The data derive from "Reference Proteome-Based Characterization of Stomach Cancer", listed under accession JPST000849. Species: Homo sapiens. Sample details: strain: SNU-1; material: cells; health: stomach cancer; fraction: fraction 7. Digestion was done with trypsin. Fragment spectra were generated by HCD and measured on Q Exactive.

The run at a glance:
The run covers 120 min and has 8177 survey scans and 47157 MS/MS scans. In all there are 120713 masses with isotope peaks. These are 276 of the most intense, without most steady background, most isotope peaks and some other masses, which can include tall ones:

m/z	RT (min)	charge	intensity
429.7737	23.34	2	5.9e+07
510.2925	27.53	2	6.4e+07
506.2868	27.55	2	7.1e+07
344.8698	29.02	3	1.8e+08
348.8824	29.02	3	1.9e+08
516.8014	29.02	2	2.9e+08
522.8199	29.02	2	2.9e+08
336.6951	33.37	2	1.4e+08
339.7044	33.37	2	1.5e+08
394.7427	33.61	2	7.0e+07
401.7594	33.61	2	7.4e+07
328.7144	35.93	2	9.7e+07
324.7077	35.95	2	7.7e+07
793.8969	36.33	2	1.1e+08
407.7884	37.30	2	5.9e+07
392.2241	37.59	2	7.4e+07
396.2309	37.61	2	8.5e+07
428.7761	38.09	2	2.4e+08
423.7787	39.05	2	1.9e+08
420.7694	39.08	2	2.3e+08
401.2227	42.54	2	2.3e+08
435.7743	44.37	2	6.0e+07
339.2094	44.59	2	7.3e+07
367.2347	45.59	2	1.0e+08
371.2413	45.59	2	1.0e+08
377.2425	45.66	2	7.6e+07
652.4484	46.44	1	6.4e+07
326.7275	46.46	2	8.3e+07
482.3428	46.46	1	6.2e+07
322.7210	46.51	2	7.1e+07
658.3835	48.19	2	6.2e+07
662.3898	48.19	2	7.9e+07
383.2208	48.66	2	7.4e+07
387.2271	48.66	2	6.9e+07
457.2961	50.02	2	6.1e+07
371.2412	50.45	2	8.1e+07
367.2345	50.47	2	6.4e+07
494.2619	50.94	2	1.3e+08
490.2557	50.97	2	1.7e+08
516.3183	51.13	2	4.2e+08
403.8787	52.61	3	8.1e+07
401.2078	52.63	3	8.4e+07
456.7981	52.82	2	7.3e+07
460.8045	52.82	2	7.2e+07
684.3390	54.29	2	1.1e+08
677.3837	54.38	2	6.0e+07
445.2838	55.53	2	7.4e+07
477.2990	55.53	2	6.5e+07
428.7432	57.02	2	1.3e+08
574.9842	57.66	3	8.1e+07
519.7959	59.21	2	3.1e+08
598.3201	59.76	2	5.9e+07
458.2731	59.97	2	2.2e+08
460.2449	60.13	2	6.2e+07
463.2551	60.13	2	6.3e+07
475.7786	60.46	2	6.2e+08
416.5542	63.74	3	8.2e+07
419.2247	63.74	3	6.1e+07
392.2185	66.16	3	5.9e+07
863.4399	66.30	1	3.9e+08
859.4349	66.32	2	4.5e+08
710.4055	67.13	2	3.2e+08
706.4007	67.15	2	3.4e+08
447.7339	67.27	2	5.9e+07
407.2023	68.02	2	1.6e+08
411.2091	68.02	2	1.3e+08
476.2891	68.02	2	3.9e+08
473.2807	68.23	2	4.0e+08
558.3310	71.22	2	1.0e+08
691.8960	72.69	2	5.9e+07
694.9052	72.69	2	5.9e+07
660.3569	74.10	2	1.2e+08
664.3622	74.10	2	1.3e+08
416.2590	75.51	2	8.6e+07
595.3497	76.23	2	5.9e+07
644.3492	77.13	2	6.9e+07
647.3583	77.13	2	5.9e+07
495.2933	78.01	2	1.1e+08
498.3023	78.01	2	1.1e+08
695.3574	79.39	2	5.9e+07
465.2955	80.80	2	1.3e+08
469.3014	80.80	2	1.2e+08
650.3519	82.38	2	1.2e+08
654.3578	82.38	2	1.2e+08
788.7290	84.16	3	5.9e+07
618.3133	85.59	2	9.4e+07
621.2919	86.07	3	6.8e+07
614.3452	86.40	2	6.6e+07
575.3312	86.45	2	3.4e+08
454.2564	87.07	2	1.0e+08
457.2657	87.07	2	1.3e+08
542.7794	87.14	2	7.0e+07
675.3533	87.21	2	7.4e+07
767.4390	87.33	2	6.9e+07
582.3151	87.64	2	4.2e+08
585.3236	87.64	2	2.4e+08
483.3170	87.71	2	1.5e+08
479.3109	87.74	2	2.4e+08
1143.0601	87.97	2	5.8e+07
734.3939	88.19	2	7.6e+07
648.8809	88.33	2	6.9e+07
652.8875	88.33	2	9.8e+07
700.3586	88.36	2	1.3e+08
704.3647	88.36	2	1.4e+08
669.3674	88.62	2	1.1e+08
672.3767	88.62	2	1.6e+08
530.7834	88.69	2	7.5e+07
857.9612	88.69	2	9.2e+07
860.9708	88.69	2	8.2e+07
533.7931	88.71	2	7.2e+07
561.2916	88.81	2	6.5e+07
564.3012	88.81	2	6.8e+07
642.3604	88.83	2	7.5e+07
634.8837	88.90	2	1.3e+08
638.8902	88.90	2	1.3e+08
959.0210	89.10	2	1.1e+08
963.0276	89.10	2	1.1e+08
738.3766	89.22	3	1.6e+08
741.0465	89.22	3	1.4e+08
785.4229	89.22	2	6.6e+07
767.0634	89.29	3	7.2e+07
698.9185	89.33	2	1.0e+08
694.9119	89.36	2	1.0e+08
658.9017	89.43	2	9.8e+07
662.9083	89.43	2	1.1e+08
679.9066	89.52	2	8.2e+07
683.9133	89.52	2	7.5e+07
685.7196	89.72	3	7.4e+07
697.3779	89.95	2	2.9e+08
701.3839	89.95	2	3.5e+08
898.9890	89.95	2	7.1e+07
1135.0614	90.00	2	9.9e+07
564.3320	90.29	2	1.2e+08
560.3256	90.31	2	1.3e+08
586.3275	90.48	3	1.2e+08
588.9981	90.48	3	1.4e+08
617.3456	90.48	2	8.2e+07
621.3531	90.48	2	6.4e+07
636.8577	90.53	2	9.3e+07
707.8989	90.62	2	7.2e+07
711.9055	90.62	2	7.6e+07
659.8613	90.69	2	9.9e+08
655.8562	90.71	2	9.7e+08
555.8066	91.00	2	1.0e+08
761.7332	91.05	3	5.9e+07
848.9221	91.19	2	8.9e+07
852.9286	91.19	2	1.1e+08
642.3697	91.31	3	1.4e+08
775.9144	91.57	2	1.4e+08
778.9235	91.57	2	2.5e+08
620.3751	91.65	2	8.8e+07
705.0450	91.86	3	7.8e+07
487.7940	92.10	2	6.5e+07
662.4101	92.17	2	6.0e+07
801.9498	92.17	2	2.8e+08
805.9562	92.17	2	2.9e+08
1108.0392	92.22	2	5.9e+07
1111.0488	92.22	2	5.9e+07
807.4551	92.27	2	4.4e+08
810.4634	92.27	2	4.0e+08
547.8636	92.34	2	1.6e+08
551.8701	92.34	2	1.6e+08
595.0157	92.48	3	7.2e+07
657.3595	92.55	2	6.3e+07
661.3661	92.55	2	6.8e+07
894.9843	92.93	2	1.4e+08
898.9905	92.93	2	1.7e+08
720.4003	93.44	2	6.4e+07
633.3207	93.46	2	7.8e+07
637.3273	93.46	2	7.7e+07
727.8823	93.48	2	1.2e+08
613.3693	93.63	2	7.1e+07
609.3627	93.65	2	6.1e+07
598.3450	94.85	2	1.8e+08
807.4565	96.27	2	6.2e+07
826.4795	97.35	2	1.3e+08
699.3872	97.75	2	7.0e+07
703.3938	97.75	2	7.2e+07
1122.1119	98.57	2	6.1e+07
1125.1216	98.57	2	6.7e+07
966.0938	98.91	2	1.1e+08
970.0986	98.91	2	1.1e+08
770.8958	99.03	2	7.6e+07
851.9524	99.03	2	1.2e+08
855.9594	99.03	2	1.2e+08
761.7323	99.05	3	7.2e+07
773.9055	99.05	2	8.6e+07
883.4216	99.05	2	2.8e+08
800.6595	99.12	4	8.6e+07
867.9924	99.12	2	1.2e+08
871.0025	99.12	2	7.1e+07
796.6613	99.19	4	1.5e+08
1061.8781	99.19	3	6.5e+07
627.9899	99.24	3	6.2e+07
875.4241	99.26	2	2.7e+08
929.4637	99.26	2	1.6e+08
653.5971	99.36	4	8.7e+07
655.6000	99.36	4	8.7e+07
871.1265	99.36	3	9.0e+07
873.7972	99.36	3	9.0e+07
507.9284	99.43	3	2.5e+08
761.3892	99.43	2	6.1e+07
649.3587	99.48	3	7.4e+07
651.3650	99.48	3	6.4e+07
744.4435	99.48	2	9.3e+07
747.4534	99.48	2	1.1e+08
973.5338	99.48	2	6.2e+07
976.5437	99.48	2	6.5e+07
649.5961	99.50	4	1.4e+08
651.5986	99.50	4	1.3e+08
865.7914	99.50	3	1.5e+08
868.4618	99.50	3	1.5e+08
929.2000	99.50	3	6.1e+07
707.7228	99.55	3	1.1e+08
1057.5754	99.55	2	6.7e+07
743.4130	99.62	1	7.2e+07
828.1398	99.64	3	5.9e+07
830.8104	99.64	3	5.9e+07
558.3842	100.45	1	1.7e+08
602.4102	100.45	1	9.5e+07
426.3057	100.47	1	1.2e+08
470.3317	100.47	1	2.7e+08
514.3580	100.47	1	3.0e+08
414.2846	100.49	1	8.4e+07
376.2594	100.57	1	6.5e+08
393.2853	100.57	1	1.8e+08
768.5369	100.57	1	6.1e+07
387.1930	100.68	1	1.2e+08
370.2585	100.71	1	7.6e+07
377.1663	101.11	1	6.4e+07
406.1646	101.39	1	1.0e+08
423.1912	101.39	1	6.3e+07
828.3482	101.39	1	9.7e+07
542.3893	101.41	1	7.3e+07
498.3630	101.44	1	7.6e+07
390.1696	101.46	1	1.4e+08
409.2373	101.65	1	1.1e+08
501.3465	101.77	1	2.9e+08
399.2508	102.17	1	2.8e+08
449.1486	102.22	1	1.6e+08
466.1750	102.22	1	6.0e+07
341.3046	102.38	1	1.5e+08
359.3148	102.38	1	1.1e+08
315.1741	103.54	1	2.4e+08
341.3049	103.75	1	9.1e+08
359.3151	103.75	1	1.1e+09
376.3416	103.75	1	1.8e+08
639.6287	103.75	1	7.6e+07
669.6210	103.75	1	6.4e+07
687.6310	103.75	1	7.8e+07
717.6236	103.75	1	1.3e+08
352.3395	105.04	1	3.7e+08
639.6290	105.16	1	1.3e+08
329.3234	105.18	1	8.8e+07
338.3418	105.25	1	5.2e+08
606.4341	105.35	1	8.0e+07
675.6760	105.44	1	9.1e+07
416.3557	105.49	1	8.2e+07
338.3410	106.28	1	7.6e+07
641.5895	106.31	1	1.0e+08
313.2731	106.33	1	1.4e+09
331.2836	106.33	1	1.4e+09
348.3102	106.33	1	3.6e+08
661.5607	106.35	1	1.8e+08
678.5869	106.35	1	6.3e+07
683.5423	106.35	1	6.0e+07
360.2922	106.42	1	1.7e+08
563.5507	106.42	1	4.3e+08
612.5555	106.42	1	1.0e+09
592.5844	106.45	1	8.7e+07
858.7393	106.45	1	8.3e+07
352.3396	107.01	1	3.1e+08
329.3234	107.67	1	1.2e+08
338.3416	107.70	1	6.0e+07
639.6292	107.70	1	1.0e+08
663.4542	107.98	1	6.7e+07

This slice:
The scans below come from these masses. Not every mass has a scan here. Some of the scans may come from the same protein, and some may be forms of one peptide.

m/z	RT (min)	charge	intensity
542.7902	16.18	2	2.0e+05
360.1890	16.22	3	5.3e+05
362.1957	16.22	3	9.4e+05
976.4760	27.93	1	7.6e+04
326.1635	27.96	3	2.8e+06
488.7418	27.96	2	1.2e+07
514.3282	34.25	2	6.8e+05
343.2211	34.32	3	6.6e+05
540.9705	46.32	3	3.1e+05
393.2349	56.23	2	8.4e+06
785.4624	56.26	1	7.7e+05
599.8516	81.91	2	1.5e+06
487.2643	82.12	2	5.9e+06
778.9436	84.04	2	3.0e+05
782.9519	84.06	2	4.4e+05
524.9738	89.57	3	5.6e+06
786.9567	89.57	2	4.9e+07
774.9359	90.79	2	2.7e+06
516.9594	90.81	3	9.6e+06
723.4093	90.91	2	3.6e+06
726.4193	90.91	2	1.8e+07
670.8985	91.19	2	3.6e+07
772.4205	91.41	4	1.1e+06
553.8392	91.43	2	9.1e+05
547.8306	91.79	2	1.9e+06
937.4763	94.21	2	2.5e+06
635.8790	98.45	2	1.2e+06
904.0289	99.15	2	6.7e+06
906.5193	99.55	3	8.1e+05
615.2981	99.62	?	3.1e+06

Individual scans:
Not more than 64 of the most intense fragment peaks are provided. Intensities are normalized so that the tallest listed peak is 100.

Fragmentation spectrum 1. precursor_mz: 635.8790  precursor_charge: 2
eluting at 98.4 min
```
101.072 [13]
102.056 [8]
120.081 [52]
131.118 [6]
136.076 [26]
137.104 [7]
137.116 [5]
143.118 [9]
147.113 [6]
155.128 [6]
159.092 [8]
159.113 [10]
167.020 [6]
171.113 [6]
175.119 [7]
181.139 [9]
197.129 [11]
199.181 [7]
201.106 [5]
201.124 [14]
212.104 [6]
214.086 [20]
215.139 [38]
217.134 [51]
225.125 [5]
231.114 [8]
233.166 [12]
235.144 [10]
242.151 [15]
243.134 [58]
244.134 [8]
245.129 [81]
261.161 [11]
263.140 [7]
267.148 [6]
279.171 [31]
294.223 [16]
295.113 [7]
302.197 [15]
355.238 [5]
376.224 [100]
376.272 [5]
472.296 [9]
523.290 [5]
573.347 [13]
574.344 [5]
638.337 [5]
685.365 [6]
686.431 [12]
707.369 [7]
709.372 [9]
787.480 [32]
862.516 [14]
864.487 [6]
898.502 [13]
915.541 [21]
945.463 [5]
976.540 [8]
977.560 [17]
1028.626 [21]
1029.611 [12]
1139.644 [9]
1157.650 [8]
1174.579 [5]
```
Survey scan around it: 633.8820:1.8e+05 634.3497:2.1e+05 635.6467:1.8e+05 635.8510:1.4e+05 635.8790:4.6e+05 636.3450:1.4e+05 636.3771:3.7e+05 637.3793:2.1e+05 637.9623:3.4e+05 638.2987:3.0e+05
Ranked matches:
1) IEIQTLTGLFK[Label:13C(6)15N(2)] - 99%
Fragment annotation:
ion	m/z
immonium Q	101.072
immonium E	102.056
immonium F	120.081
y1-H2O	137.116
y1	155.128
a2	215.139
b2-H2O	225.125
b2	243.134
y2	302.197
y4	472.296
y5	573.347
y6	686.431
y7	787.480
y8-NH3	898.502
y8	915.541
y9	1028.626
y10-H2O	1139.644
y10	1157.650

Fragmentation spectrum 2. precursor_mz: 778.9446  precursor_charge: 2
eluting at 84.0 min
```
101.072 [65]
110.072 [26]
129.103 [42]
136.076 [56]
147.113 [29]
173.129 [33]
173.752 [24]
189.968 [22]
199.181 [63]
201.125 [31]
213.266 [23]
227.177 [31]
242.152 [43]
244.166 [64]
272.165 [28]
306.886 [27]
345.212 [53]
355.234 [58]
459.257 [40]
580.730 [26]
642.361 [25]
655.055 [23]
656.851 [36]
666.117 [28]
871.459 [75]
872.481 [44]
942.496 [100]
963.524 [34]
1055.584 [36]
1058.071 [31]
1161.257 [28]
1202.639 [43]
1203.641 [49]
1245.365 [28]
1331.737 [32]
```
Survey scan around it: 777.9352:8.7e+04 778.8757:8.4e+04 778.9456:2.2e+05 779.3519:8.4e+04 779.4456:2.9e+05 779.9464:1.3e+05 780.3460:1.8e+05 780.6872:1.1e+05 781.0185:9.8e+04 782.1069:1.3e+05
Ranked matches:
1) LLQFLAGQQVNPTK - 99%
Fragment annotation:
ion	m/z
immonium Q	101.072
y1-H2O	129.103
y1	147.113
a2	199.181
b2	227.177
y3	345.212
b3	355.234
y4	459.257
y12-H2O++	656.851
y8	871.459
y9	942.496
y10	1055.584
y11	1202.639
y11 iso1	1203.641

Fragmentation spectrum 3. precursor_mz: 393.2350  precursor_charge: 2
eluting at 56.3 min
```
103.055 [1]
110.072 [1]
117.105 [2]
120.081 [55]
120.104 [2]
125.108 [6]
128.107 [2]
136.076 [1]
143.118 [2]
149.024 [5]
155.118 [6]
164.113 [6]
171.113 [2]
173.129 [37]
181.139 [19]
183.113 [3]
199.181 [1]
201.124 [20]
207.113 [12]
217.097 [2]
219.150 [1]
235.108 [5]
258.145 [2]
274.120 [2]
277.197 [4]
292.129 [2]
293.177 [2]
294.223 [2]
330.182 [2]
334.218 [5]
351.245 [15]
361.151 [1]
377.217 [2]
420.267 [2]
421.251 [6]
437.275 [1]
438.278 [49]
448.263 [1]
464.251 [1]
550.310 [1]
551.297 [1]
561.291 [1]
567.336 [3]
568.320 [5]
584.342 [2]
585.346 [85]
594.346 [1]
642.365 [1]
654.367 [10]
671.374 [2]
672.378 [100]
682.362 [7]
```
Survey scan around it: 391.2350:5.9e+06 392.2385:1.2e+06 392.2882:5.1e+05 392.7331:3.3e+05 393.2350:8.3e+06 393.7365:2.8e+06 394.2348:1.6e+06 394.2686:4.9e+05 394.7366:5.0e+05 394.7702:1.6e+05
Ranked matches:
1) LSFSGLR[Label:13C(6)] - 99%
Fragment annotation:
ion	m/z
immonium F	120.081
internal-GL-CO	143.118
y1-NH3	164.113
internal-GL	171.113
a2	173.129
y1	181.139
b2-H2O	183.113
b2	201.124
internal-SF-CO	207.113
internal-SF-H2O	217.097
internal-SF	235.108
internal-SGL	258.145
internal-FSG-H2O	274.120
y2-NH3	277.197
internal-FSG	292.129
y5++	293.177
y2	294.223
b3-H2O	330.182
y3-NH3	334.218
y3	351.245
y4-H2O	420.267
y4-NH3	421.251
y4	438.278
y5-H2O	567.336
y5-NH3	568.320
y5	585.346
y6-H2O	654.367
y6	672.378

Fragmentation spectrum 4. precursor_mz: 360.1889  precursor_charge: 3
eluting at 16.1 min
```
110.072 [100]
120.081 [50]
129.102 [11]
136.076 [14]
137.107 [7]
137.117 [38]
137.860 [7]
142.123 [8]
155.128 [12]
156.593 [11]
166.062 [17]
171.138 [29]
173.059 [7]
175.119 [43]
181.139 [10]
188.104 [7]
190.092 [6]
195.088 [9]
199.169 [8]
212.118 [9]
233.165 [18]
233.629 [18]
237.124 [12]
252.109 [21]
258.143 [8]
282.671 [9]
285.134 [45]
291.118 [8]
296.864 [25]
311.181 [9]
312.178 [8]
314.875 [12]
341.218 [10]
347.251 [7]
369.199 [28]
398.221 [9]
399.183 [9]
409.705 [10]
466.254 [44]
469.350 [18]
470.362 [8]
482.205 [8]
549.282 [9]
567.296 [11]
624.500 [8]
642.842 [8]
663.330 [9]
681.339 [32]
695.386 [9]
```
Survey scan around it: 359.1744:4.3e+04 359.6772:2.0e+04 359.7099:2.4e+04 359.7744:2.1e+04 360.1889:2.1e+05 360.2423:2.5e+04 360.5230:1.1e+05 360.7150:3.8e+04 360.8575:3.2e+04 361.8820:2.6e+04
Ranked matches:
1) LFHNTPGHR - 99%
Fragment annotation:
ion	m/z
immonium H	110.072
immonium F	120.081
y2++	156.593
y1	175.119
internal-GH	195.088
a2	233.165
y4++	233.629
internal-HN	252.109
internal-FH	285.134
y2	312.178
y3	369.199
b3	398.221
y7++	409.705
y4	466.254
y5-H2O	549.282
y5	567.296
y6-H2O	663.330
y6	681.339

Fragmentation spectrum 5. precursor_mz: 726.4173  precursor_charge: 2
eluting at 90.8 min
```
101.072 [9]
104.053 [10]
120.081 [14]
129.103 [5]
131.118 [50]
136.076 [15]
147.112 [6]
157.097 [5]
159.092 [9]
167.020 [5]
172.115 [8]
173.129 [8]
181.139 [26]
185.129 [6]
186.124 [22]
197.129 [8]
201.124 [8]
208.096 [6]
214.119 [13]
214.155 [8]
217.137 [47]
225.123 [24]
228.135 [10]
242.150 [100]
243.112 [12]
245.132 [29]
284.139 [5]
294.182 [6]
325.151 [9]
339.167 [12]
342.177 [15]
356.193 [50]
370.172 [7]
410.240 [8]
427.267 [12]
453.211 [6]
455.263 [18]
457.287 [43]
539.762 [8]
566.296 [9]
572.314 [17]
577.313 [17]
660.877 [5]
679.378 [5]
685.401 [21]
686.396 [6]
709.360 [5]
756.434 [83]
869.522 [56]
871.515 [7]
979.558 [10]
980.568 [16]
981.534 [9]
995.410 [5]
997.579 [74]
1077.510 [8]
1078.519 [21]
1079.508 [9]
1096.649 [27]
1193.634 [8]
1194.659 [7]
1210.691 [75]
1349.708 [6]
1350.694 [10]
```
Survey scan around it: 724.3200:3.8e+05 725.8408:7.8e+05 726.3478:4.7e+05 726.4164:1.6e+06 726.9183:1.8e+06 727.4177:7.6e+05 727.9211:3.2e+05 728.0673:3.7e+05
Ranked matches:
1) LQNVQIALDYLR[Label:13C(6)] - 99%
Fragment annotation:
ion	m/z
immonium Q	101.072
immonium Y	136.076
y1	181.139
internal-IA	185.129
internal-NV-CO	186.124
internal-NV	214.119
a2	214.155
b2-NH3	225.123
internal-VQ	228.135
b2	242.150
b3-NH3	339.167
internal-QNV	342.177
b3	356.193
a4	427.267
b4	455.263
y3	457.287
b5-NH3	566.296
y4	572.314
y11-H2O++	660.877
b6-NH3	679.378
y5	685.401
y6	756.434
y7	869.522
y8	997.579
y9	1096.649
y10	1210.691

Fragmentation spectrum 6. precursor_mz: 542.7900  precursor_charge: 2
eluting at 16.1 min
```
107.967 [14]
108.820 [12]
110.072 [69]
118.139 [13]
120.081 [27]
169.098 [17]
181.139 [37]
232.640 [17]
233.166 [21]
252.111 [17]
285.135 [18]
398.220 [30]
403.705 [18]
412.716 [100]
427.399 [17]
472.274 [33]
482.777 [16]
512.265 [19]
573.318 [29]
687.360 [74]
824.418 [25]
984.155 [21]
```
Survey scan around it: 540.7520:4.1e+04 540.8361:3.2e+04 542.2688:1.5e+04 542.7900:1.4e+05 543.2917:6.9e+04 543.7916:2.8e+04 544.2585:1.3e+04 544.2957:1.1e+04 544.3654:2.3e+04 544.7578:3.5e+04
Relative to scan 4, the neutral mass is about 6.02 Da heavier. Recurring here: scan 4's b3. Shifted by that mass, divided by the ion's charge: scan 4's y1 to 181.139, y4 to 472.274, y5 to 573.318, y6 to 687.360, y7++ to 412.716.
Ranked matches:
1) LFHNTPGHR[Label:13C(6)] - 99%
Fragment annotation:
ion	m/z
immonium H	110.072
immonium F	120.081
y1	181.139
a2	233.166
internal-HN	252.111
internal-FH	285.135
b3	398.220
y7-H2O++	403.705
y7++	412.716
y4	472.274
b4	512.265
y5	573.318
y6	687.360
y7	824.418

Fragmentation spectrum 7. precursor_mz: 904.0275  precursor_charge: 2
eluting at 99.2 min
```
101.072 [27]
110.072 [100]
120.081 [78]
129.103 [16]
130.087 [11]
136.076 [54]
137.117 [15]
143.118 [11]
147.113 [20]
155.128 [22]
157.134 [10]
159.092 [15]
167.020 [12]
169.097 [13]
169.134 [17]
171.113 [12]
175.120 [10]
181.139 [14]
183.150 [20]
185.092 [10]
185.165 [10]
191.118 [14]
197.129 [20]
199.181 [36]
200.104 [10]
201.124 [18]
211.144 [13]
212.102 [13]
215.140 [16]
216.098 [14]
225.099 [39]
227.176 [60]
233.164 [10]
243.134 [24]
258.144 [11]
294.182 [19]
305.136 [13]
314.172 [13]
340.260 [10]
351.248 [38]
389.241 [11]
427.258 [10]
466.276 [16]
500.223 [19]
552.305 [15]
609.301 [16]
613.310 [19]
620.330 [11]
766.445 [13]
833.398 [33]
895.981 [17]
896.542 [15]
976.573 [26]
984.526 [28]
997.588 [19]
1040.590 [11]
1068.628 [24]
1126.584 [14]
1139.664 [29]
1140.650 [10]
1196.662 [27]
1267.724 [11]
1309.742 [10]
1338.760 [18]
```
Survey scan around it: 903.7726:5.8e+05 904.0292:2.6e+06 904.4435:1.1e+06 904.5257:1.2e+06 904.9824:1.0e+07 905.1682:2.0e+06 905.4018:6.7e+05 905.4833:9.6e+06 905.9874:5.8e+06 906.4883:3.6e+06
Ranked matches:
1) LLLEAQAATGFLLDPVK[Label:13C(6)15N(2)] - 99%
Fragment annotation:
ion	m/z
immonium Q	101.072
immonium F	120.081
y1-H2O	137.117
y1	155.128
a2	199.181
b2	227.176
internal-LEA	314.172
b3	340.260
y3	351.248
internal-LLEA	427.258
y4	466.276
y8	896.542
y9	997.588
y10	1068.628
y11	1139.664
y12	1267.724
y13	1338.760

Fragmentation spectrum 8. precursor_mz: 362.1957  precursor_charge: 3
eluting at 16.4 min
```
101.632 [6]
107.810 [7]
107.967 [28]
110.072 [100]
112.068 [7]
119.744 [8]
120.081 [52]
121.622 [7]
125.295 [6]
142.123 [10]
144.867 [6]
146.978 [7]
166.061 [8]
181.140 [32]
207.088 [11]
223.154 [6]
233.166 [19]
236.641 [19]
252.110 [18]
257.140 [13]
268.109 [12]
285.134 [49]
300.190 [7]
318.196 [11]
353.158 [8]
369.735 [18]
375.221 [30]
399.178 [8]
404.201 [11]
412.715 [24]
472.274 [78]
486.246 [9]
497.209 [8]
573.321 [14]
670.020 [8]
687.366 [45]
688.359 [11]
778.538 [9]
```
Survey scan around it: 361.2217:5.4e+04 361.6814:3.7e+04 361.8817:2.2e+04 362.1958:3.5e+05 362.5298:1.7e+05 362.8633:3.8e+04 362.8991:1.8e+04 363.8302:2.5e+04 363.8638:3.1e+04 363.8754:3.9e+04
The same neutral mass as scan 6, in a different charge state and at about the same time. Shared peaks include scan 6's y1, y4, y5, y6 and y7++.
Ranked matches:
1) LFHNTPGHR[Label:13C(6)] - 99%
Fragment annotation:
ion	m/z
immonium H	110.072
immonium F	120.081
y1	181.140
a2	233.166
y4++	236.641
internal-HN	252.110
internal-FH-CO	257.140
internal-FH	285.134
y2-H2O	300.190
y2	318.196
internal-HNT	353.158
y3	375.221
internal-FHN	399.178
y7-NH3++	404.201
y7++	412.715
y4	472.274
y8++	486.246
y5	573.321
y6	687.366

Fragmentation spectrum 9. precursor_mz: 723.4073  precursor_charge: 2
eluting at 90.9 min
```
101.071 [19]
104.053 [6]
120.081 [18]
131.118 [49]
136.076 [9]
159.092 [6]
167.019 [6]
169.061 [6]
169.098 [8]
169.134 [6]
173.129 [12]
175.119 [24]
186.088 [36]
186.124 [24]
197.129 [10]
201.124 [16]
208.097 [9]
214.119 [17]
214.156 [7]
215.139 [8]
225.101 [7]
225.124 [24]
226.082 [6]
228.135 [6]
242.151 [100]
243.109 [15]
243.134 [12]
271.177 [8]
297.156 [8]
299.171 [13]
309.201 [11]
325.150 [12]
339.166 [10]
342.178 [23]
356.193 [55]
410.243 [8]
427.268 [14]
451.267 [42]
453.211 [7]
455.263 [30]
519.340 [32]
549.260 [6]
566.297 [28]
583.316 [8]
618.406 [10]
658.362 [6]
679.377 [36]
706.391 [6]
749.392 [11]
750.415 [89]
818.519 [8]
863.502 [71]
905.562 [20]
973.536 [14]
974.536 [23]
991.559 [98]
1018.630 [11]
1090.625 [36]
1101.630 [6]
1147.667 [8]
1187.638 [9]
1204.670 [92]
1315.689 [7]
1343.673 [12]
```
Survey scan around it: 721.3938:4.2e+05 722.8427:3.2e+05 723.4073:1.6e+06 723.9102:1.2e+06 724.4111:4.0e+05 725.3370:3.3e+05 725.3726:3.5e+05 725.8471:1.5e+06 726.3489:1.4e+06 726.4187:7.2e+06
Relative to scan 5, this peptide measures about 6.02 Da lighter. Recurring here: scan 5's b2, b3 and b4. Shifted by that mass: scan 5's y1 to 175.119, y3 to 451.267, y4 to 566.297, y5 to 679.377, y6 to 750.415.
Ranked matches:
1) LQNVQIALDYLR - 99%
Fragment annotation:
ion	m/z
immonium Q	101.071
immonium Y	136.076
y1	175.119
internal-NV-CO	186.124
internal-NV	214.119
a2	214.156
b2-NH3	225.124
internal-VQ	228.135
b2	242.151
internal-QN	243.109
y2-NH3	271.177
b3-NH3	339.166
internal-QNV	342.178
b3	356.193
a4	427.268
y3	451.267
b4	455.263
y4	566.297
b5	583.316
y11-NH3++	658.362
y5	679.377
y6	750.415
y7	863.502
y8-NH3	974.536
y8	991.559
y9	1090.625
y10-NH3	1187.638
y10	1204.670

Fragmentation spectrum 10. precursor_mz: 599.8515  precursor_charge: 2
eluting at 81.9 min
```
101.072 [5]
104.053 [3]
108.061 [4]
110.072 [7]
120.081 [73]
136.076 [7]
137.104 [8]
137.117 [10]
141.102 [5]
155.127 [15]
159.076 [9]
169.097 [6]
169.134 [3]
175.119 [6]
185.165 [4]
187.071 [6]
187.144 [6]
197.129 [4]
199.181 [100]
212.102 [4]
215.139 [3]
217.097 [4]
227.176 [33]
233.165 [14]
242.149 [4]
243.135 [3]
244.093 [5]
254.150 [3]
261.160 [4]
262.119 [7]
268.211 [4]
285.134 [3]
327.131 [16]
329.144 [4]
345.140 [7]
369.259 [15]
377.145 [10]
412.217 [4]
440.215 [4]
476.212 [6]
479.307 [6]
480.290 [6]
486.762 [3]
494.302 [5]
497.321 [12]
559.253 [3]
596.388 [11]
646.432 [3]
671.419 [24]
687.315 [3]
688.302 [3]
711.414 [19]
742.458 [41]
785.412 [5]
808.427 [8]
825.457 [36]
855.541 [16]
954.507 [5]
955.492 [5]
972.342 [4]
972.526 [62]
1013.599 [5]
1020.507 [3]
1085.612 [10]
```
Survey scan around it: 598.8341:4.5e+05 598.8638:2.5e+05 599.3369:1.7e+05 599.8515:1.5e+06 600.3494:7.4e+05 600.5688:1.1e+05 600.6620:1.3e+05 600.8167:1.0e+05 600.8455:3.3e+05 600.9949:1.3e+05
Ranked matches:
1) LLFNDVQTLK[Label:13C(6)15N(2)] - 99%
Fragment annotation:
ion	m/z
immonium Q	101.072
immonium F	120.081
y1-H2O	137.117
y1	155.127
internal-TL-CO	187.144
internal-TL-H2O	197.129
a2	199.181
internal-TL	215.139
b2	227.176
internal-LF-CO	233.165
internal-LF	261.160
internal-FN	262.119
y2	268.211
internal-NDV	329.144
y3	369.259
internal-FND	377.145
internal-FNDV	476.212
y4-H2O	479.307
y4-NH3	480.290
y8++	486.762
y4	497.321
y5	596.388
y6	711.414
y7-NH3	808.427
y7	825.457
y8-H2O	954.507
y8-NH3	955.492
y8	972.526
y9	1085.612

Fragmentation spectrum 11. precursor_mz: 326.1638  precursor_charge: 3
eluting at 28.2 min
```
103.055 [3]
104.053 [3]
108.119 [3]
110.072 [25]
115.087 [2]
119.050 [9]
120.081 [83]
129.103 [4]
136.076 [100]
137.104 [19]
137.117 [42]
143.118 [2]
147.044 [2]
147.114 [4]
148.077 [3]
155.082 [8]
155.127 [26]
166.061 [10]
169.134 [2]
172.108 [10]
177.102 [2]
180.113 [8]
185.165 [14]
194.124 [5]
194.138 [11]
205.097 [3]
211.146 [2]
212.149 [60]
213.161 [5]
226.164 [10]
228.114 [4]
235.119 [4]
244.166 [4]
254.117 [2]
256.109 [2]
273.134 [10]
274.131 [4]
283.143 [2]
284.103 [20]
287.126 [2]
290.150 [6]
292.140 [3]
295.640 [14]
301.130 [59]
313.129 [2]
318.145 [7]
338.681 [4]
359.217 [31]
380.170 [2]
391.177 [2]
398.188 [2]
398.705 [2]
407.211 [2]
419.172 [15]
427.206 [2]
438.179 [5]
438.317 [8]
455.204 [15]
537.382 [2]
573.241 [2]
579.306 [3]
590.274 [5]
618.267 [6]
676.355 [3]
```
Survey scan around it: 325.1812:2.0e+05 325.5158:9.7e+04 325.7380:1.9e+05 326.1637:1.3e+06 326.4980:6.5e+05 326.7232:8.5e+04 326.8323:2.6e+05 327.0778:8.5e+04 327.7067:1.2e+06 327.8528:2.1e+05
Ranked matches:
1) YHPGYFGK[Label:13C(6)15N(2)] - 99%
Fragment annotation:
ion	m/z
immonium H	110.072
immonium F	120.081
immonium Y	136.076
y1-H2O	137.117
internal-PG	155.082
y1	155.127
internal-FG-CO	177.102
y3++	180.113
y2-H2O	194.138
internal-FG	205.097
y2	212.149
internal-HP	235.119
a2	273.134
internal-HPG	292.140
b2	301.130
internal-PGY	318.145
y6++	338.681
y3	359.217
b3-H2O	380.170
y7++	407.211
a4	427.206
b4	455.204
y5	579.306
a5	590.274
b5	618.267
y6	676.355

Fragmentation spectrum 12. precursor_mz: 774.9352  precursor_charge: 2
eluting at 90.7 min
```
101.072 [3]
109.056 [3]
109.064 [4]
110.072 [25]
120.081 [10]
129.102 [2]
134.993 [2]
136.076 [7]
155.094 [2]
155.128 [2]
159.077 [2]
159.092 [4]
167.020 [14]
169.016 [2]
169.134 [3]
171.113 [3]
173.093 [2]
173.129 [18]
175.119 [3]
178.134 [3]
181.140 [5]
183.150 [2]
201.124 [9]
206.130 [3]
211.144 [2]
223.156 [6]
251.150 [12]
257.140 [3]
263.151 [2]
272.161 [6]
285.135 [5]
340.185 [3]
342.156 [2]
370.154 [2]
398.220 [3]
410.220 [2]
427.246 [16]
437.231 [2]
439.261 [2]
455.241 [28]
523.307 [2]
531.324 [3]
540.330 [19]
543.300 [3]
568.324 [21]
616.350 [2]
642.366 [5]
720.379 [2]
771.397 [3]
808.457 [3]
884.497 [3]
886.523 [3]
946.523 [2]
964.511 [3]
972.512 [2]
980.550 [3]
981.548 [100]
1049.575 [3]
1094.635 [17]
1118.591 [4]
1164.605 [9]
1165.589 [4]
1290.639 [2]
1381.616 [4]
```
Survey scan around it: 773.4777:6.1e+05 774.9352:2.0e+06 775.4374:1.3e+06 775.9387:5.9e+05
Ranked matches:
1) LGFHLPLEVAYQR[Label:13C(6)] - 99%
Fragment annotation:
ion	m/z
immonium Q	101.072
immonium H	110.072
immonium F	120.081
immonium Y	136.076
b2	171.113
y1	181.140
internal-LP-CO	183.150
internal-LP	211.144
internal-HL-CO	223.156
internal-HL	251.150
internal-FH-CO	257.140
internal-FH	285.135
internal-PLE	340.185
internal-GFH	342.156
internal-FHL	398.220
a4	427.246
b4-H2O	437.231
b4	455.241
a5	540.330
y4	543.300
b5	568.324
y10++	616.350
y5	642.366
y7	884.497
y8-NH3	964.511
y8	981.548
y9	1094.635

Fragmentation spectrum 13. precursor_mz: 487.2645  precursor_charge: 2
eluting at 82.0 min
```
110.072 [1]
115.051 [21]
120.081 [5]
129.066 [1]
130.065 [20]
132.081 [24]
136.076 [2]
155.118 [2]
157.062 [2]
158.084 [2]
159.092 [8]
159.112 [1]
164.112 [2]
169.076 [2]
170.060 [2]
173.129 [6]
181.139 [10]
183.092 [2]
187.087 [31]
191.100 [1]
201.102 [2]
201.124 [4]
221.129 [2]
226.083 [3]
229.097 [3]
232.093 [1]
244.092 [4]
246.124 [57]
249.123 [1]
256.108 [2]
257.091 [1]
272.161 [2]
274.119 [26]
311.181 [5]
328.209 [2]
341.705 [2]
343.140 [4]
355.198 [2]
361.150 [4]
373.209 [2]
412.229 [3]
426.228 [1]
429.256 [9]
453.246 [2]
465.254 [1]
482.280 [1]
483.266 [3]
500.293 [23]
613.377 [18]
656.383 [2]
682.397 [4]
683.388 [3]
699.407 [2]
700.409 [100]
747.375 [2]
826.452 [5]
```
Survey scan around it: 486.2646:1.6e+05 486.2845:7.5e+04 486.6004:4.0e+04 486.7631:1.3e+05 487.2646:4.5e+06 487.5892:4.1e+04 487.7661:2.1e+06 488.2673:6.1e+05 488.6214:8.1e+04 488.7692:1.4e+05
Ranked matches:
1) SWSLATFR[Label:13C(6)] - 99%
Fragment annotation:
ion	m/z
immonium F	120.081
immonium W	159.092
y1-NH3	164.112
internal-SL-CO	173.129
y1	181.139
internal-SL	201.124
internal-TF-CO	221.129
a2	246.124
internal-TF	249.123
b2-H2O	256.108
internal-SLA	272.161
b2	274.119
y2-NH3	311.181
y2	328.209
y6-H2O++	341.705
b3-H2O	343.140
b3	361.150
internal-SLAT	373.209
y3-NH3	412.229
y3	429.256
y4-H2O	482.280
y4-NH3	483.266
y4	500.293
y5	613.377
y6-H2O	682.397
y6-NH3	683.388
y6	700.409

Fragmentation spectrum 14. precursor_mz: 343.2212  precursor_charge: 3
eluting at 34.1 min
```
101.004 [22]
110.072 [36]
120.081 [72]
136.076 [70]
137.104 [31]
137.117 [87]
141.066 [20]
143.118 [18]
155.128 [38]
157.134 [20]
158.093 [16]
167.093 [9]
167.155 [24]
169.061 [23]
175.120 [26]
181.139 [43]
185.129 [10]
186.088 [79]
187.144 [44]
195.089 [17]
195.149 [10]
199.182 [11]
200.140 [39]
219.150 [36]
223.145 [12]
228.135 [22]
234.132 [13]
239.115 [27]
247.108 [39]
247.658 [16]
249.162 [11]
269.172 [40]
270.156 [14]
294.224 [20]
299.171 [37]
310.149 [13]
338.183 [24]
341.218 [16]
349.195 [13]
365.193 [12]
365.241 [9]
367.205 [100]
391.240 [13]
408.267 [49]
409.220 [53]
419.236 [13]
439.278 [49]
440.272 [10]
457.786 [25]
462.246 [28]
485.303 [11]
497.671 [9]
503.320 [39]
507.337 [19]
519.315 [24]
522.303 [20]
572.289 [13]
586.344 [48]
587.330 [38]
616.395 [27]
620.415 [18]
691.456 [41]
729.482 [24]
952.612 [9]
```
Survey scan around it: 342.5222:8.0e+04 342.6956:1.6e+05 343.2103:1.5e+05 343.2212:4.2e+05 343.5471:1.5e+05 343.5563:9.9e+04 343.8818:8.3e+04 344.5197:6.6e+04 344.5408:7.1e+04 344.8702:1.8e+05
Ranked matches:
1) IANLLK[Label:13C(6)15N(2)]PDK[Label:13C(6)15N(2)] - 99%
Fragment annotation:
ion	m/z
y1-H2O	137.117
y1	155.128
a2	157.134
b2	185.129
y2	270.156
b3	299.171
internal-NLL	341.218
y3-H2O	349.195
y6++	365.241
y3	367.205
y8++	457.786
y4-H2O	485.303
y4	503.320
b5-H2O	507.337
y5	616.395
y6	729.482

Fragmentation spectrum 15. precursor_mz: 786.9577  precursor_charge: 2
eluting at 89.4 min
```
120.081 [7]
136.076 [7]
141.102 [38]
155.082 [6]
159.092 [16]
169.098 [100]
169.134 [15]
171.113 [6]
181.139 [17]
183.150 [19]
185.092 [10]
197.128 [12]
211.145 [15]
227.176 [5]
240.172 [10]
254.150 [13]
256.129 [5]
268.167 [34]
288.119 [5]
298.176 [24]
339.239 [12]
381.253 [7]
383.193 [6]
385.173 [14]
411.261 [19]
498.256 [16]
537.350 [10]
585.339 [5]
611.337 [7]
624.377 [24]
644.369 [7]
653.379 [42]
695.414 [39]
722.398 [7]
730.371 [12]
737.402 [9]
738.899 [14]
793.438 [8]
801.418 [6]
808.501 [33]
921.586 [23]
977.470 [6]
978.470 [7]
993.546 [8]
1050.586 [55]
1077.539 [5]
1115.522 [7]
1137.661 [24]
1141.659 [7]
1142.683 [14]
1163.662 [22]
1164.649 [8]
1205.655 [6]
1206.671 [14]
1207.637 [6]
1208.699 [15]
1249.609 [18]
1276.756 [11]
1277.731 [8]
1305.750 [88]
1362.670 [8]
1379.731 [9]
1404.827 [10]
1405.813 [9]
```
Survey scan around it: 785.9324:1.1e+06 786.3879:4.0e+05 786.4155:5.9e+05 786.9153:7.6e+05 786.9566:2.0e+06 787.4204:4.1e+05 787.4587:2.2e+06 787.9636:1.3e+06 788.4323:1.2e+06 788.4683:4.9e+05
Ranked matches:
1) APVPASELLASGVLSR[Label:13C(6)] - 99%
Fragment annotation:
ion	m/z
a2	141.102
b2	169.098
internal-PV-CO	169.134
y1	181.139
internal-PV	197.128
internal-LL	227.176
a3	240.172
internal-PAS	256.129
b3	268.167
internal-ASE	288.119
y3	381.253
internal-PASE	385.173
internal-PASEL	498.256
y5	537.350
y6	624.377
y13-H2O++	644.369
y13++	653.379
y7	695.414
y8	808.501
y9	921.586
y11	1137.661
y12	1208.699
b14	1305.750
y14	1404.827

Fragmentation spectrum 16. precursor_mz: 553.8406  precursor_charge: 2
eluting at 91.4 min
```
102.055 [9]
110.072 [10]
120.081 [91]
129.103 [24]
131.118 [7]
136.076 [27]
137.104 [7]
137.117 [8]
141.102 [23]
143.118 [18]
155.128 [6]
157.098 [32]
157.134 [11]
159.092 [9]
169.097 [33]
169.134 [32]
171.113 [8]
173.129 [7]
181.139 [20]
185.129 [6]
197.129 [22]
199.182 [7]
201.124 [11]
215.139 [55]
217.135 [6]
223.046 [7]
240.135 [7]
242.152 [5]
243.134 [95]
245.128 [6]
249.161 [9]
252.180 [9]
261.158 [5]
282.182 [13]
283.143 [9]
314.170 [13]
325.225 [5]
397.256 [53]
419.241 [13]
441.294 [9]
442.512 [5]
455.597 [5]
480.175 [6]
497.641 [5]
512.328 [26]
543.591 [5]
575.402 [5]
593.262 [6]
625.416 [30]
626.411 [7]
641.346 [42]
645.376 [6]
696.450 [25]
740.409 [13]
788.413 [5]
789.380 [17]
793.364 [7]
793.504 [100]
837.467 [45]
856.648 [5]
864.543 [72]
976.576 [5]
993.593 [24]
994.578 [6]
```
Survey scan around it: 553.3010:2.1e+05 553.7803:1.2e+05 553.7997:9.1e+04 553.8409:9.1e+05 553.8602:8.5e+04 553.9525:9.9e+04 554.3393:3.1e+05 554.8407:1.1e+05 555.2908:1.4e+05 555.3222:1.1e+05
Ranked matches:
1) IEAPALAFLR[Label:13C(6)] - 90%
Fragment annotation:
ion	m/z
immonium E	102.055
immonium F	120.081
internal-AP-CO	141.102
internal-AL-CO	157.134
internal-AP	169.097
y1	181.139
internal-AL	185.129
a2	215.139
internal-APA	240.135
b2	243.134
internal-FL	261.158
internal-PAL	282.182
b3	314.170
y7++	397.256
y3	441.294
y4	512.328
y5	625.416
y6	696.450
y7	793.504
y8	864.543
y9	993.593

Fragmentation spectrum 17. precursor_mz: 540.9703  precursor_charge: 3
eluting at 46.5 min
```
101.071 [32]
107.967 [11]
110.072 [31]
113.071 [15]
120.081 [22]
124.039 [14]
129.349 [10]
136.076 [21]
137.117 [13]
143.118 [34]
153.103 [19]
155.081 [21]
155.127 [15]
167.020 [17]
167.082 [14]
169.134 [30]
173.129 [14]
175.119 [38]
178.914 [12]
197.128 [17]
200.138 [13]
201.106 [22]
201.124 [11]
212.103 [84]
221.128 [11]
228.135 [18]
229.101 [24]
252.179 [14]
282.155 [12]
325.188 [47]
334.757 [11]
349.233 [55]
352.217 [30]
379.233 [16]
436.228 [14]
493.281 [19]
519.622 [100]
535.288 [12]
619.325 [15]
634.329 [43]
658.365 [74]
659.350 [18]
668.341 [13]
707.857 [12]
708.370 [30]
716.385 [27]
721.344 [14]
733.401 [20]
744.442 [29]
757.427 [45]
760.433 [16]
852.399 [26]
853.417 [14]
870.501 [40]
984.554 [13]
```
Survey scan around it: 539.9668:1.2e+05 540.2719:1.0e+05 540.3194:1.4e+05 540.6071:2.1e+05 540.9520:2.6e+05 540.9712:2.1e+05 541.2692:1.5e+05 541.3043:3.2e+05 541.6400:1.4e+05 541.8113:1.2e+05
Ranked matches:
1) TPHVQAVQGPLGSPPK[Label:13C(6)15N(2)] - 99%
Fragment annotation:
ion	m/z
immonium Q	101.071
immonium H	110.072
y1-H2O	137.117
y1	155.127
y3++	175.119
y2	252.179
b5++	282.155
internal-GPLG	325.188
y3	349.233
y7++	352.217
internal-HVQA	436.228
y5	493.281
precursor-NH3+++	535.288
b6	634.329
b7-NH3	716.385
b7	733.401
y8	760.433
y9-H2O	870.501

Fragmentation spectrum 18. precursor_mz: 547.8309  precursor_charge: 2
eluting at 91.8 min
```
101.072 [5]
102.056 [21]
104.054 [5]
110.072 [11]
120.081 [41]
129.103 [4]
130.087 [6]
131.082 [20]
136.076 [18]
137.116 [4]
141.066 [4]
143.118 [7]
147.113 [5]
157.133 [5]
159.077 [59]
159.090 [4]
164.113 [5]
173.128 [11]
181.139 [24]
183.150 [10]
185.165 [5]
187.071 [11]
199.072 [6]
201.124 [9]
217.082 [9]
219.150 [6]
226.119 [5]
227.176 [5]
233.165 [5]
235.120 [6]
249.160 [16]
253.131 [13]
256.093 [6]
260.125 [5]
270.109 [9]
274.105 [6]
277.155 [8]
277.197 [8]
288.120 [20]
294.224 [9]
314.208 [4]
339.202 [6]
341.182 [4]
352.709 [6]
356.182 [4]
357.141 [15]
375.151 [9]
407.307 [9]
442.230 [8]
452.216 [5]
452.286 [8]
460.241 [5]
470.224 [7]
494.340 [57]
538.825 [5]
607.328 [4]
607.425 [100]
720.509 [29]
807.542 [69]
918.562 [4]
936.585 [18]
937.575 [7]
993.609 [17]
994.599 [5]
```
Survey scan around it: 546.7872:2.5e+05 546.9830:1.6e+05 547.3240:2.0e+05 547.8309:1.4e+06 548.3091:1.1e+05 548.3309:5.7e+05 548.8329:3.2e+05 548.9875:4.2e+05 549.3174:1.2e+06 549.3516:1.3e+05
Ranked matches:
1) TGESILSLLR[Label:13C(6)] - 99%
Fragment annotation:
ion	m/z
immonium E	102.056
a2	131.082
b2-H2O	141.066
b2	159.077
y1-NH3	164.113
internal-SI-CO	173.128
y1	181.139
internal-GE	187.071
internal-ES-H2O	199.072
internal-SI	201.124
internal-ES	217.082
internal-IL	227.176
internal-GES-H2O	256.093
a3	260.125
b3-H2O	270.109
internal-GES	274.105
y2-NH3	277.197
b3	288.120
y2	294.224
internal-SIL	314.208
b4-H2O	357.141
b4	375.151
y3	407.307
b5-H2O	470.224
y4	494.340
precursor-H2O++	538.825
y5	607.425
y6	720.509
y7	807.542
y8	936.585
y9	993.609

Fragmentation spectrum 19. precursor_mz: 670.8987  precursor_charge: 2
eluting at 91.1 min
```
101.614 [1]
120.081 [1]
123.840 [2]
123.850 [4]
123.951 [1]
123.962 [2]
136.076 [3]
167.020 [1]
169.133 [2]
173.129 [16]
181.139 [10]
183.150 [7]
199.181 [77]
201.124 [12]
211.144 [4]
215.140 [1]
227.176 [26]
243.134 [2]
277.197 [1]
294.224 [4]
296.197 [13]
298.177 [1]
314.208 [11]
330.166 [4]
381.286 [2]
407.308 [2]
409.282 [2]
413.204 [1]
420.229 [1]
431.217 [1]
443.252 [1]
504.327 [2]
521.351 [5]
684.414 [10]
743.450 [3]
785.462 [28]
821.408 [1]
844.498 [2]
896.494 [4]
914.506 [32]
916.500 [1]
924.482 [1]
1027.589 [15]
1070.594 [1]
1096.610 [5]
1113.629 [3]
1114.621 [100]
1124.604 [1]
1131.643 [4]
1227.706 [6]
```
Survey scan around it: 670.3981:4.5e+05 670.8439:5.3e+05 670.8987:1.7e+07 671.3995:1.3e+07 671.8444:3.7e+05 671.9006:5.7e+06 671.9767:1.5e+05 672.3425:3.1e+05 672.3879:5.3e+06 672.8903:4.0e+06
Ranked matches:
1) IISLETYNLLR[Label:13C(6)] - 99%
Fragment annotation:
ion	m/z
immonium Y	136.076
internal-IS-CO	173.129
y1	181.139
a2	199.181
internal-IS	201.124
internal-LE-CO	215.140
b2	227.176
internal-LE	243.134
y2-NH3	277.197
y2	294.224
b3-H2O	296.197
b3	314.208
internal-SLE	330.166
y3	407.308
b4-H2O	409.282
internal-SLET	431.217
internal-ISLE	443.252
y4-NH3	504.327
y4	521.351
y5	684.414
y6	785.462
y7-H2O	896.494
y7	914.506
y8	1027.589
y9-H2O	1096.610
y9	1114.621
y10	1227.706

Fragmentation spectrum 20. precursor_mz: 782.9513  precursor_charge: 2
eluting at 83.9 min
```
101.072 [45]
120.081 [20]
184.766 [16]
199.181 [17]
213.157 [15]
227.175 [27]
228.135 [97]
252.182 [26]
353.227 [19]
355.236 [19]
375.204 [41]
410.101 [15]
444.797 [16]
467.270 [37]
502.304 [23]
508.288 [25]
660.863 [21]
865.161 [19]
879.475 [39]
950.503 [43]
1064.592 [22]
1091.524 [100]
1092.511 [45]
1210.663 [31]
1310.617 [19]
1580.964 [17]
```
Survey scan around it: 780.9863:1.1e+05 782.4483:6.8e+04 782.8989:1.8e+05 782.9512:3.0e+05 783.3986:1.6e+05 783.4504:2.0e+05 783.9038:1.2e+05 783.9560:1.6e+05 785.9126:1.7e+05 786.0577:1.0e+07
Relative to scan 2, the neutral mass is about 8.01 Da heavier. The peaks in common include that scan's b2 and b3. Shifted by that mass: scan 2's y3 to 353.227, y4 to 467.270, y8 to 879.475, y9 to 950.503, y11 to 1210.663.
Ranked matches:
1) LLQFLAGQQVNPTK[Label:13C(6)15N(2)] - 99%
Fragment annotation:
ion	m/z
immonium Q	101.072
immonium F	120.081
a2	199.181
b2	227.175
y3	353.227
b3	355.236
y4	467.270
b4	502.304
y12-H2O++	660.863
y8	879.475
y9	950.503
y11	1210.663

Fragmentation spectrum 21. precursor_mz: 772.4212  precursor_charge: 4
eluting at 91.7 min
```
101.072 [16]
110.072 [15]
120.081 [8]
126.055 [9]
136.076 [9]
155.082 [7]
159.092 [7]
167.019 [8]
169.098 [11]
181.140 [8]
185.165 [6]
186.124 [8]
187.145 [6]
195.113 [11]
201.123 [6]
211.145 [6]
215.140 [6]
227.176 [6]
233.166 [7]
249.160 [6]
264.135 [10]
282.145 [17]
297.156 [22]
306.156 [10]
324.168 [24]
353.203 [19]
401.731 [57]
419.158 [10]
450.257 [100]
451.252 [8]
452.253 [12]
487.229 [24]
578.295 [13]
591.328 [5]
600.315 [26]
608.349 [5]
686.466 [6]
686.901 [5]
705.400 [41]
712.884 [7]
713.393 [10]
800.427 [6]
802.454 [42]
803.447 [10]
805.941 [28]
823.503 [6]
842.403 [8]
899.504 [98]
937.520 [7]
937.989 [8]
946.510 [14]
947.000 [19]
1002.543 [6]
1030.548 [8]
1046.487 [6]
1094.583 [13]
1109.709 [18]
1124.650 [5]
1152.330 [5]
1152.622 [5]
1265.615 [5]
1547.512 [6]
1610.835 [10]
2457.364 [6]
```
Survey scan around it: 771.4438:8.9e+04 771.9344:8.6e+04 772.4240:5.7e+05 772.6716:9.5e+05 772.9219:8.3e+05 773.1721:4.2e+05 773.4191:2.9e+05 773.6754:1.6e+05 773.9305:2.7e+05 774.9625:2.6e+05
Ranked matches:
1) VSHYIINSSGPR[Label:13C(6)]PPVPPSPAQPPPGVSPSR[Label:13C(6)] - 90%
Fragment annotation:
ion	m/z
immonium Q	101.072
immonium H	110.072
immonium Y	136.076
internal-GP	155.082
b2-H2O	169.098
y1	181.140
internal-PP	195.113
internal-II	227.176
internal-PPS-H2O	264.135
internal-PPS	282.145
internal-PAQ	297.156
b3-H2O	306.156
b3	324.168
y7++	353.203
y8++	401.731
y9++	450.257
y4	452.253
b4	487.229
b11++	578.295
y6-NH3	591.328
b5	600.315
y6	608.349
y7	705.400
b6	713.393
y8	802.454
b15++	805.941
y9	899.504
b18-NH3++	937.989
b18++	946.510
b20++	1030.548
b21++	1094.583

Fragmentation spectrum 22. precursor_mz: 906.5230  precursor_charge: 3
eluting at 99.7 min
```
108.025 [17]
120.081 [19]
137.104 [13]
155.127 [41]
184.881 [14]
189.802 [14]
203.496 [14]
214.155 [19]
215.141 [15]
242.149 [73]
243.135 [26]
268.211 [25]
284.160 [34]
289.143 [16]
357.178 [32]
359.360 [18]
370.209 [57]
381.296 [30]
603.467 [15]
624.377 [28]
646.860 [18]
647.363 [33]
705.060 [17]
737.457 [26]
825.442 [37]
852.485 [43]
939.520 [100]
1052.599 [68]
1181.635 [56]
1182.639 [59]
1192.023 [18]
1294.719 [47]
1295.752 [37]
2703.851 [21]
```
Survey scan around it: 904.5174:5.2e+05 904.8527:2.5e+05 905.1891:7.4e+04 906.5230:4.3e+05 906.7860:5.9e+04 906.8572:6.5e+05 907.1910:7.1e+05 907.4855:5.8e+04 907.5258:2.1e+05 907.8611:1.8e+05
Ranked matches:
1) IQQLVQDIASLTLLEISDLNELLK[Label:13C(6)15N(2)] - 99%
Fragment annotation:
ion	m/z
y1	155.127
a2	214.155
b2	242.149
internal-LE	243.135
y2	268.211
b3	370.209
y3	381.296
y5	624.377
y6	737.457
b7	825.442
y7	852.485
y8	939.520
y9	1052.599
y10	1181.635
y10 iso1	1182.639
y11	1294.719

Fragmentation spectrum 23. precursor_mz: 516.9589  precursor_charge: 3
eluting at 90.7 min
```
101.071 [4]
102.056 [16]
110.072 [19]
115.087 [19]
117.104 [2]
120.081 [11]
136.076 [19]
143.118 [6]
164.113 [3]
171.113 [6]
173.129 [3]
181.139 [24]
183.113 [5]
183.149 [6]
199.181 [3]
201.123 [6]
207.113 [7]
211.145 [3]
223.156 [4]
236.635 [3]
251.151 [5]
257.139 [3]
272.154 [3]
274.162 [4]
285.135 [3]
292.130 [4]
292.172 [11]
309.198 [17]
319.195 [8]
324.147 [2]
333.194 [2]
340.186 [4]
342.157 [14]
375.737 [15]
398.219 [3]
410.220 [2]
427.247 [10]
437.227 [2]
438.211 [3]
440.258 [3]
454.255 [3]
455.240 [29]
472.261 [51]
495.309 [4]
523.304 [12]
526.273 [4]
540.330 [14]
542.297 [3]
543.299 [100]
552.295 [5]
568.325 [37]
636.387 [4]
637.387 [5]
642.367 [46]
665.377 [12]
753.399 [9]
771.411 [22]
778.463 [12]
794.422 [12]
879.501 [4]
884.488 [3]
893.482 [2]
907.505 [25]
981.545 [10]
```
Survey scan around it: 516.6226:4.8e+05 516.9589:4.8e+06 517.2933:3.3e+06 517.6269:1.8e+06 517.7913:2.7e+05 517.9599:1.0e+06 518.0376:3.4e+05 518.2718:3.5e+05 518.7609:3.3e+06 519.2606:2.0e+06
The same neutral mass as scan 12, at another charge and at about the same time. Recurring here: that scan's b2, b4, b5, y1, y4, y5, y7 and y8.
Ranked matches:
1) LGFHLPLEVAYQR[Label:13C(6)] - 99%
Fragment annotation:
ion	m/z
immonium Q	101.071
immonium E	102.056
immonium H	110.072
immonium F	120.081
immonium Y	136.076
a2	143.118
y1-NH3	164.113
b2	171.113
y1	181.139
internal-LP-CO	183.149
internal-LP	211.145
internal-HL-CO	223.156
y3++	236.635
internal-HL	251.151
internal-FH-CO	257.139
y4++	272.154
internal-FH	285.135
internal-YQ	292.130
y2-NH3	292.172
y2	309.198
b6++	333.194
internal-PLE	340.186
internal-GFH	342.157
internal-FHL	398.219
a4	427.247
b4-H2O	437.227
b8++	454.255
b4	455.240
y3	472.261
y4-NH3	526.273
a5	540.330
y4	543.299
b5	568.325
a6	637.387
y5	642.367
b6	665.377
y6-H2O	753.399
y6	771.411
b7	778.463
y7	884.488
b8	907.505
y8	981.545

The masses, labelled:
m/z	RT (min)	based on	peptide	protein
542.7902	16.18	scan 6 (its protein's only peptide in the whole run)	LFHNTPGHR[Label:13C(6)]	TBL2 (rests on one peptide)
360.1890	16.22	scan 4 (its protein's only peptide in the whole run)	LFHNTPGHR	TBL2 (rests on one peptide)
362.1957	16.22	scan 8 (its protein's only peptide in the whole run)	LFHNTPGHR[Label:13C(6)]	TBL2 (rests on one peptide)
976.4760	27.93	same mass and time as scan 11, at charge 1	YHPGYFGK[Label:13C(6)15N(2)]	RPL27A
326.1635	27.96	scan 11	YHPGYFGK[Label:13C(6)15N(2)]	RPL27A
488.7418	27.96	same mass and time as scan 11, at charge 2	YHPGYFGK[Label:13C(6)15N(2)]	RPL27A
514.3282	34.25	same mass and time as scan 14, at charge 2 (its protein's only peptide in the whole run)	IANLLK[Label:13C(6)15N(2)]PDK[Label:13C(6)15N(2)]	RBP1 (rests on one peptide)
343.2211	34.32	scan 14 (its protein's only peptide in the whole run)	IANLLK[Label:13C(6)15N(2)]PDK[Label:13C(6)15N(2)]	RBP1 (rests on one peptide)
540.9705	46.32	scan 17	TPHVQAVQGPLGSPPK[Label:13C(6)15N(2)]	PLEC
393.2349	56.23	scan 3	LSFSGLR[Label:13C(6)]	PLEC
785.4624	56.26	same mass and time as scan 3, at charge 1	LSFSGLR[Label:13C(6)]	PLEC
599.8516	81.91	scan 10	LLFNDVQTLK[Label:13C(6)15N(2)]	PLEC
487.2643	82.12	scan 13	SWSLATFR[Label:13C(6)]	PLEC
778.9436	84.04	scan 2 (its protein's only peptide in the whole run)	LLQFLAGQQVNPTK	HUS1 (rests on one peptide)
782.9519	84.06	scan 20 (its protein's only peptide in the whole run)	LLQFLAGQQVNPTK[Label:13C(6)15N(2)]	HUS1 (rests on one peptide)
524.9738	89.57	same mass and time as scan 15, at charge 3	APVPASELLASGVLSR[Label:13C(6)]	PLEC
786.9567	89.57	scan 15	APVPASELLASGVLSR[Label:13C(6)]	PLEC
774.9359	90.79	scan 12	LGFHLPLEVAYQR[Label:13C(6)]	PLEC
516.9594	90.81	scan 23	LGFHLPLEVAYQR[Label:13C(6)]	PLEC
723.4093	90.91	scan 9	LQNVQIALDYLR	PLEC
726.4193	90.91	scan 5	LQNVQIALDYLR[Label:13C(6)]	PLEC
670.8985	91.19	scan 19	IISLETYNLLR[Label:13C(6)]	PLEC
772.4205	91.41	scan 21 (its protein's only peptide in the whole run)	VSHYIINSSGPR[Label:13C(6)]PPVPPSPAQPPPGVSPSR[Label:13C(6)]	CRK (rests on one peptide)
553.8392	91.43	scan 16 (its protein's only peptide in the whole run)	IEAPALAFLR[Label:13C(6)]	LRRC8A (rests on one peptide)
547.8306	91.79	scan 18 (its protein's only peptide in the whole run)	TGESILSLLR[Label:13C(6)]	ALG3 (rests on one peptide)
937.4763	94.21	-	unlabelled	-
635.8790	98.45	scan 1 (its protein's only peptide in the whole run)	IEIQTLTGLFK[Label:13C(6)15N(2)]	CASP6 (rests on one peptide)
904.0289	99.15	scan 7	LLLEAQAATGFLLDPVK[Label:13C(6)15N(2)]	PLEC
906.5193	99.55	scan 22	IQQLVQDIASLTLLEISDLNELLK[Label:13C(6)15N(2)]	MRPL12
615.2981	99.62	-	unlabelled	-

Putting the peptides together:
- Scans 3, 5, 7, 9, 10, 12, 13, 15, 17, 19 and 23: 9 peptides of Plectin (PLEC, Q15149). These scans cover residues 113-128, 237-248, 588-597, 1045-1052, 3440-3462, 3794-3804, 3859-3875 and 3951-3963 of its 4684 residues.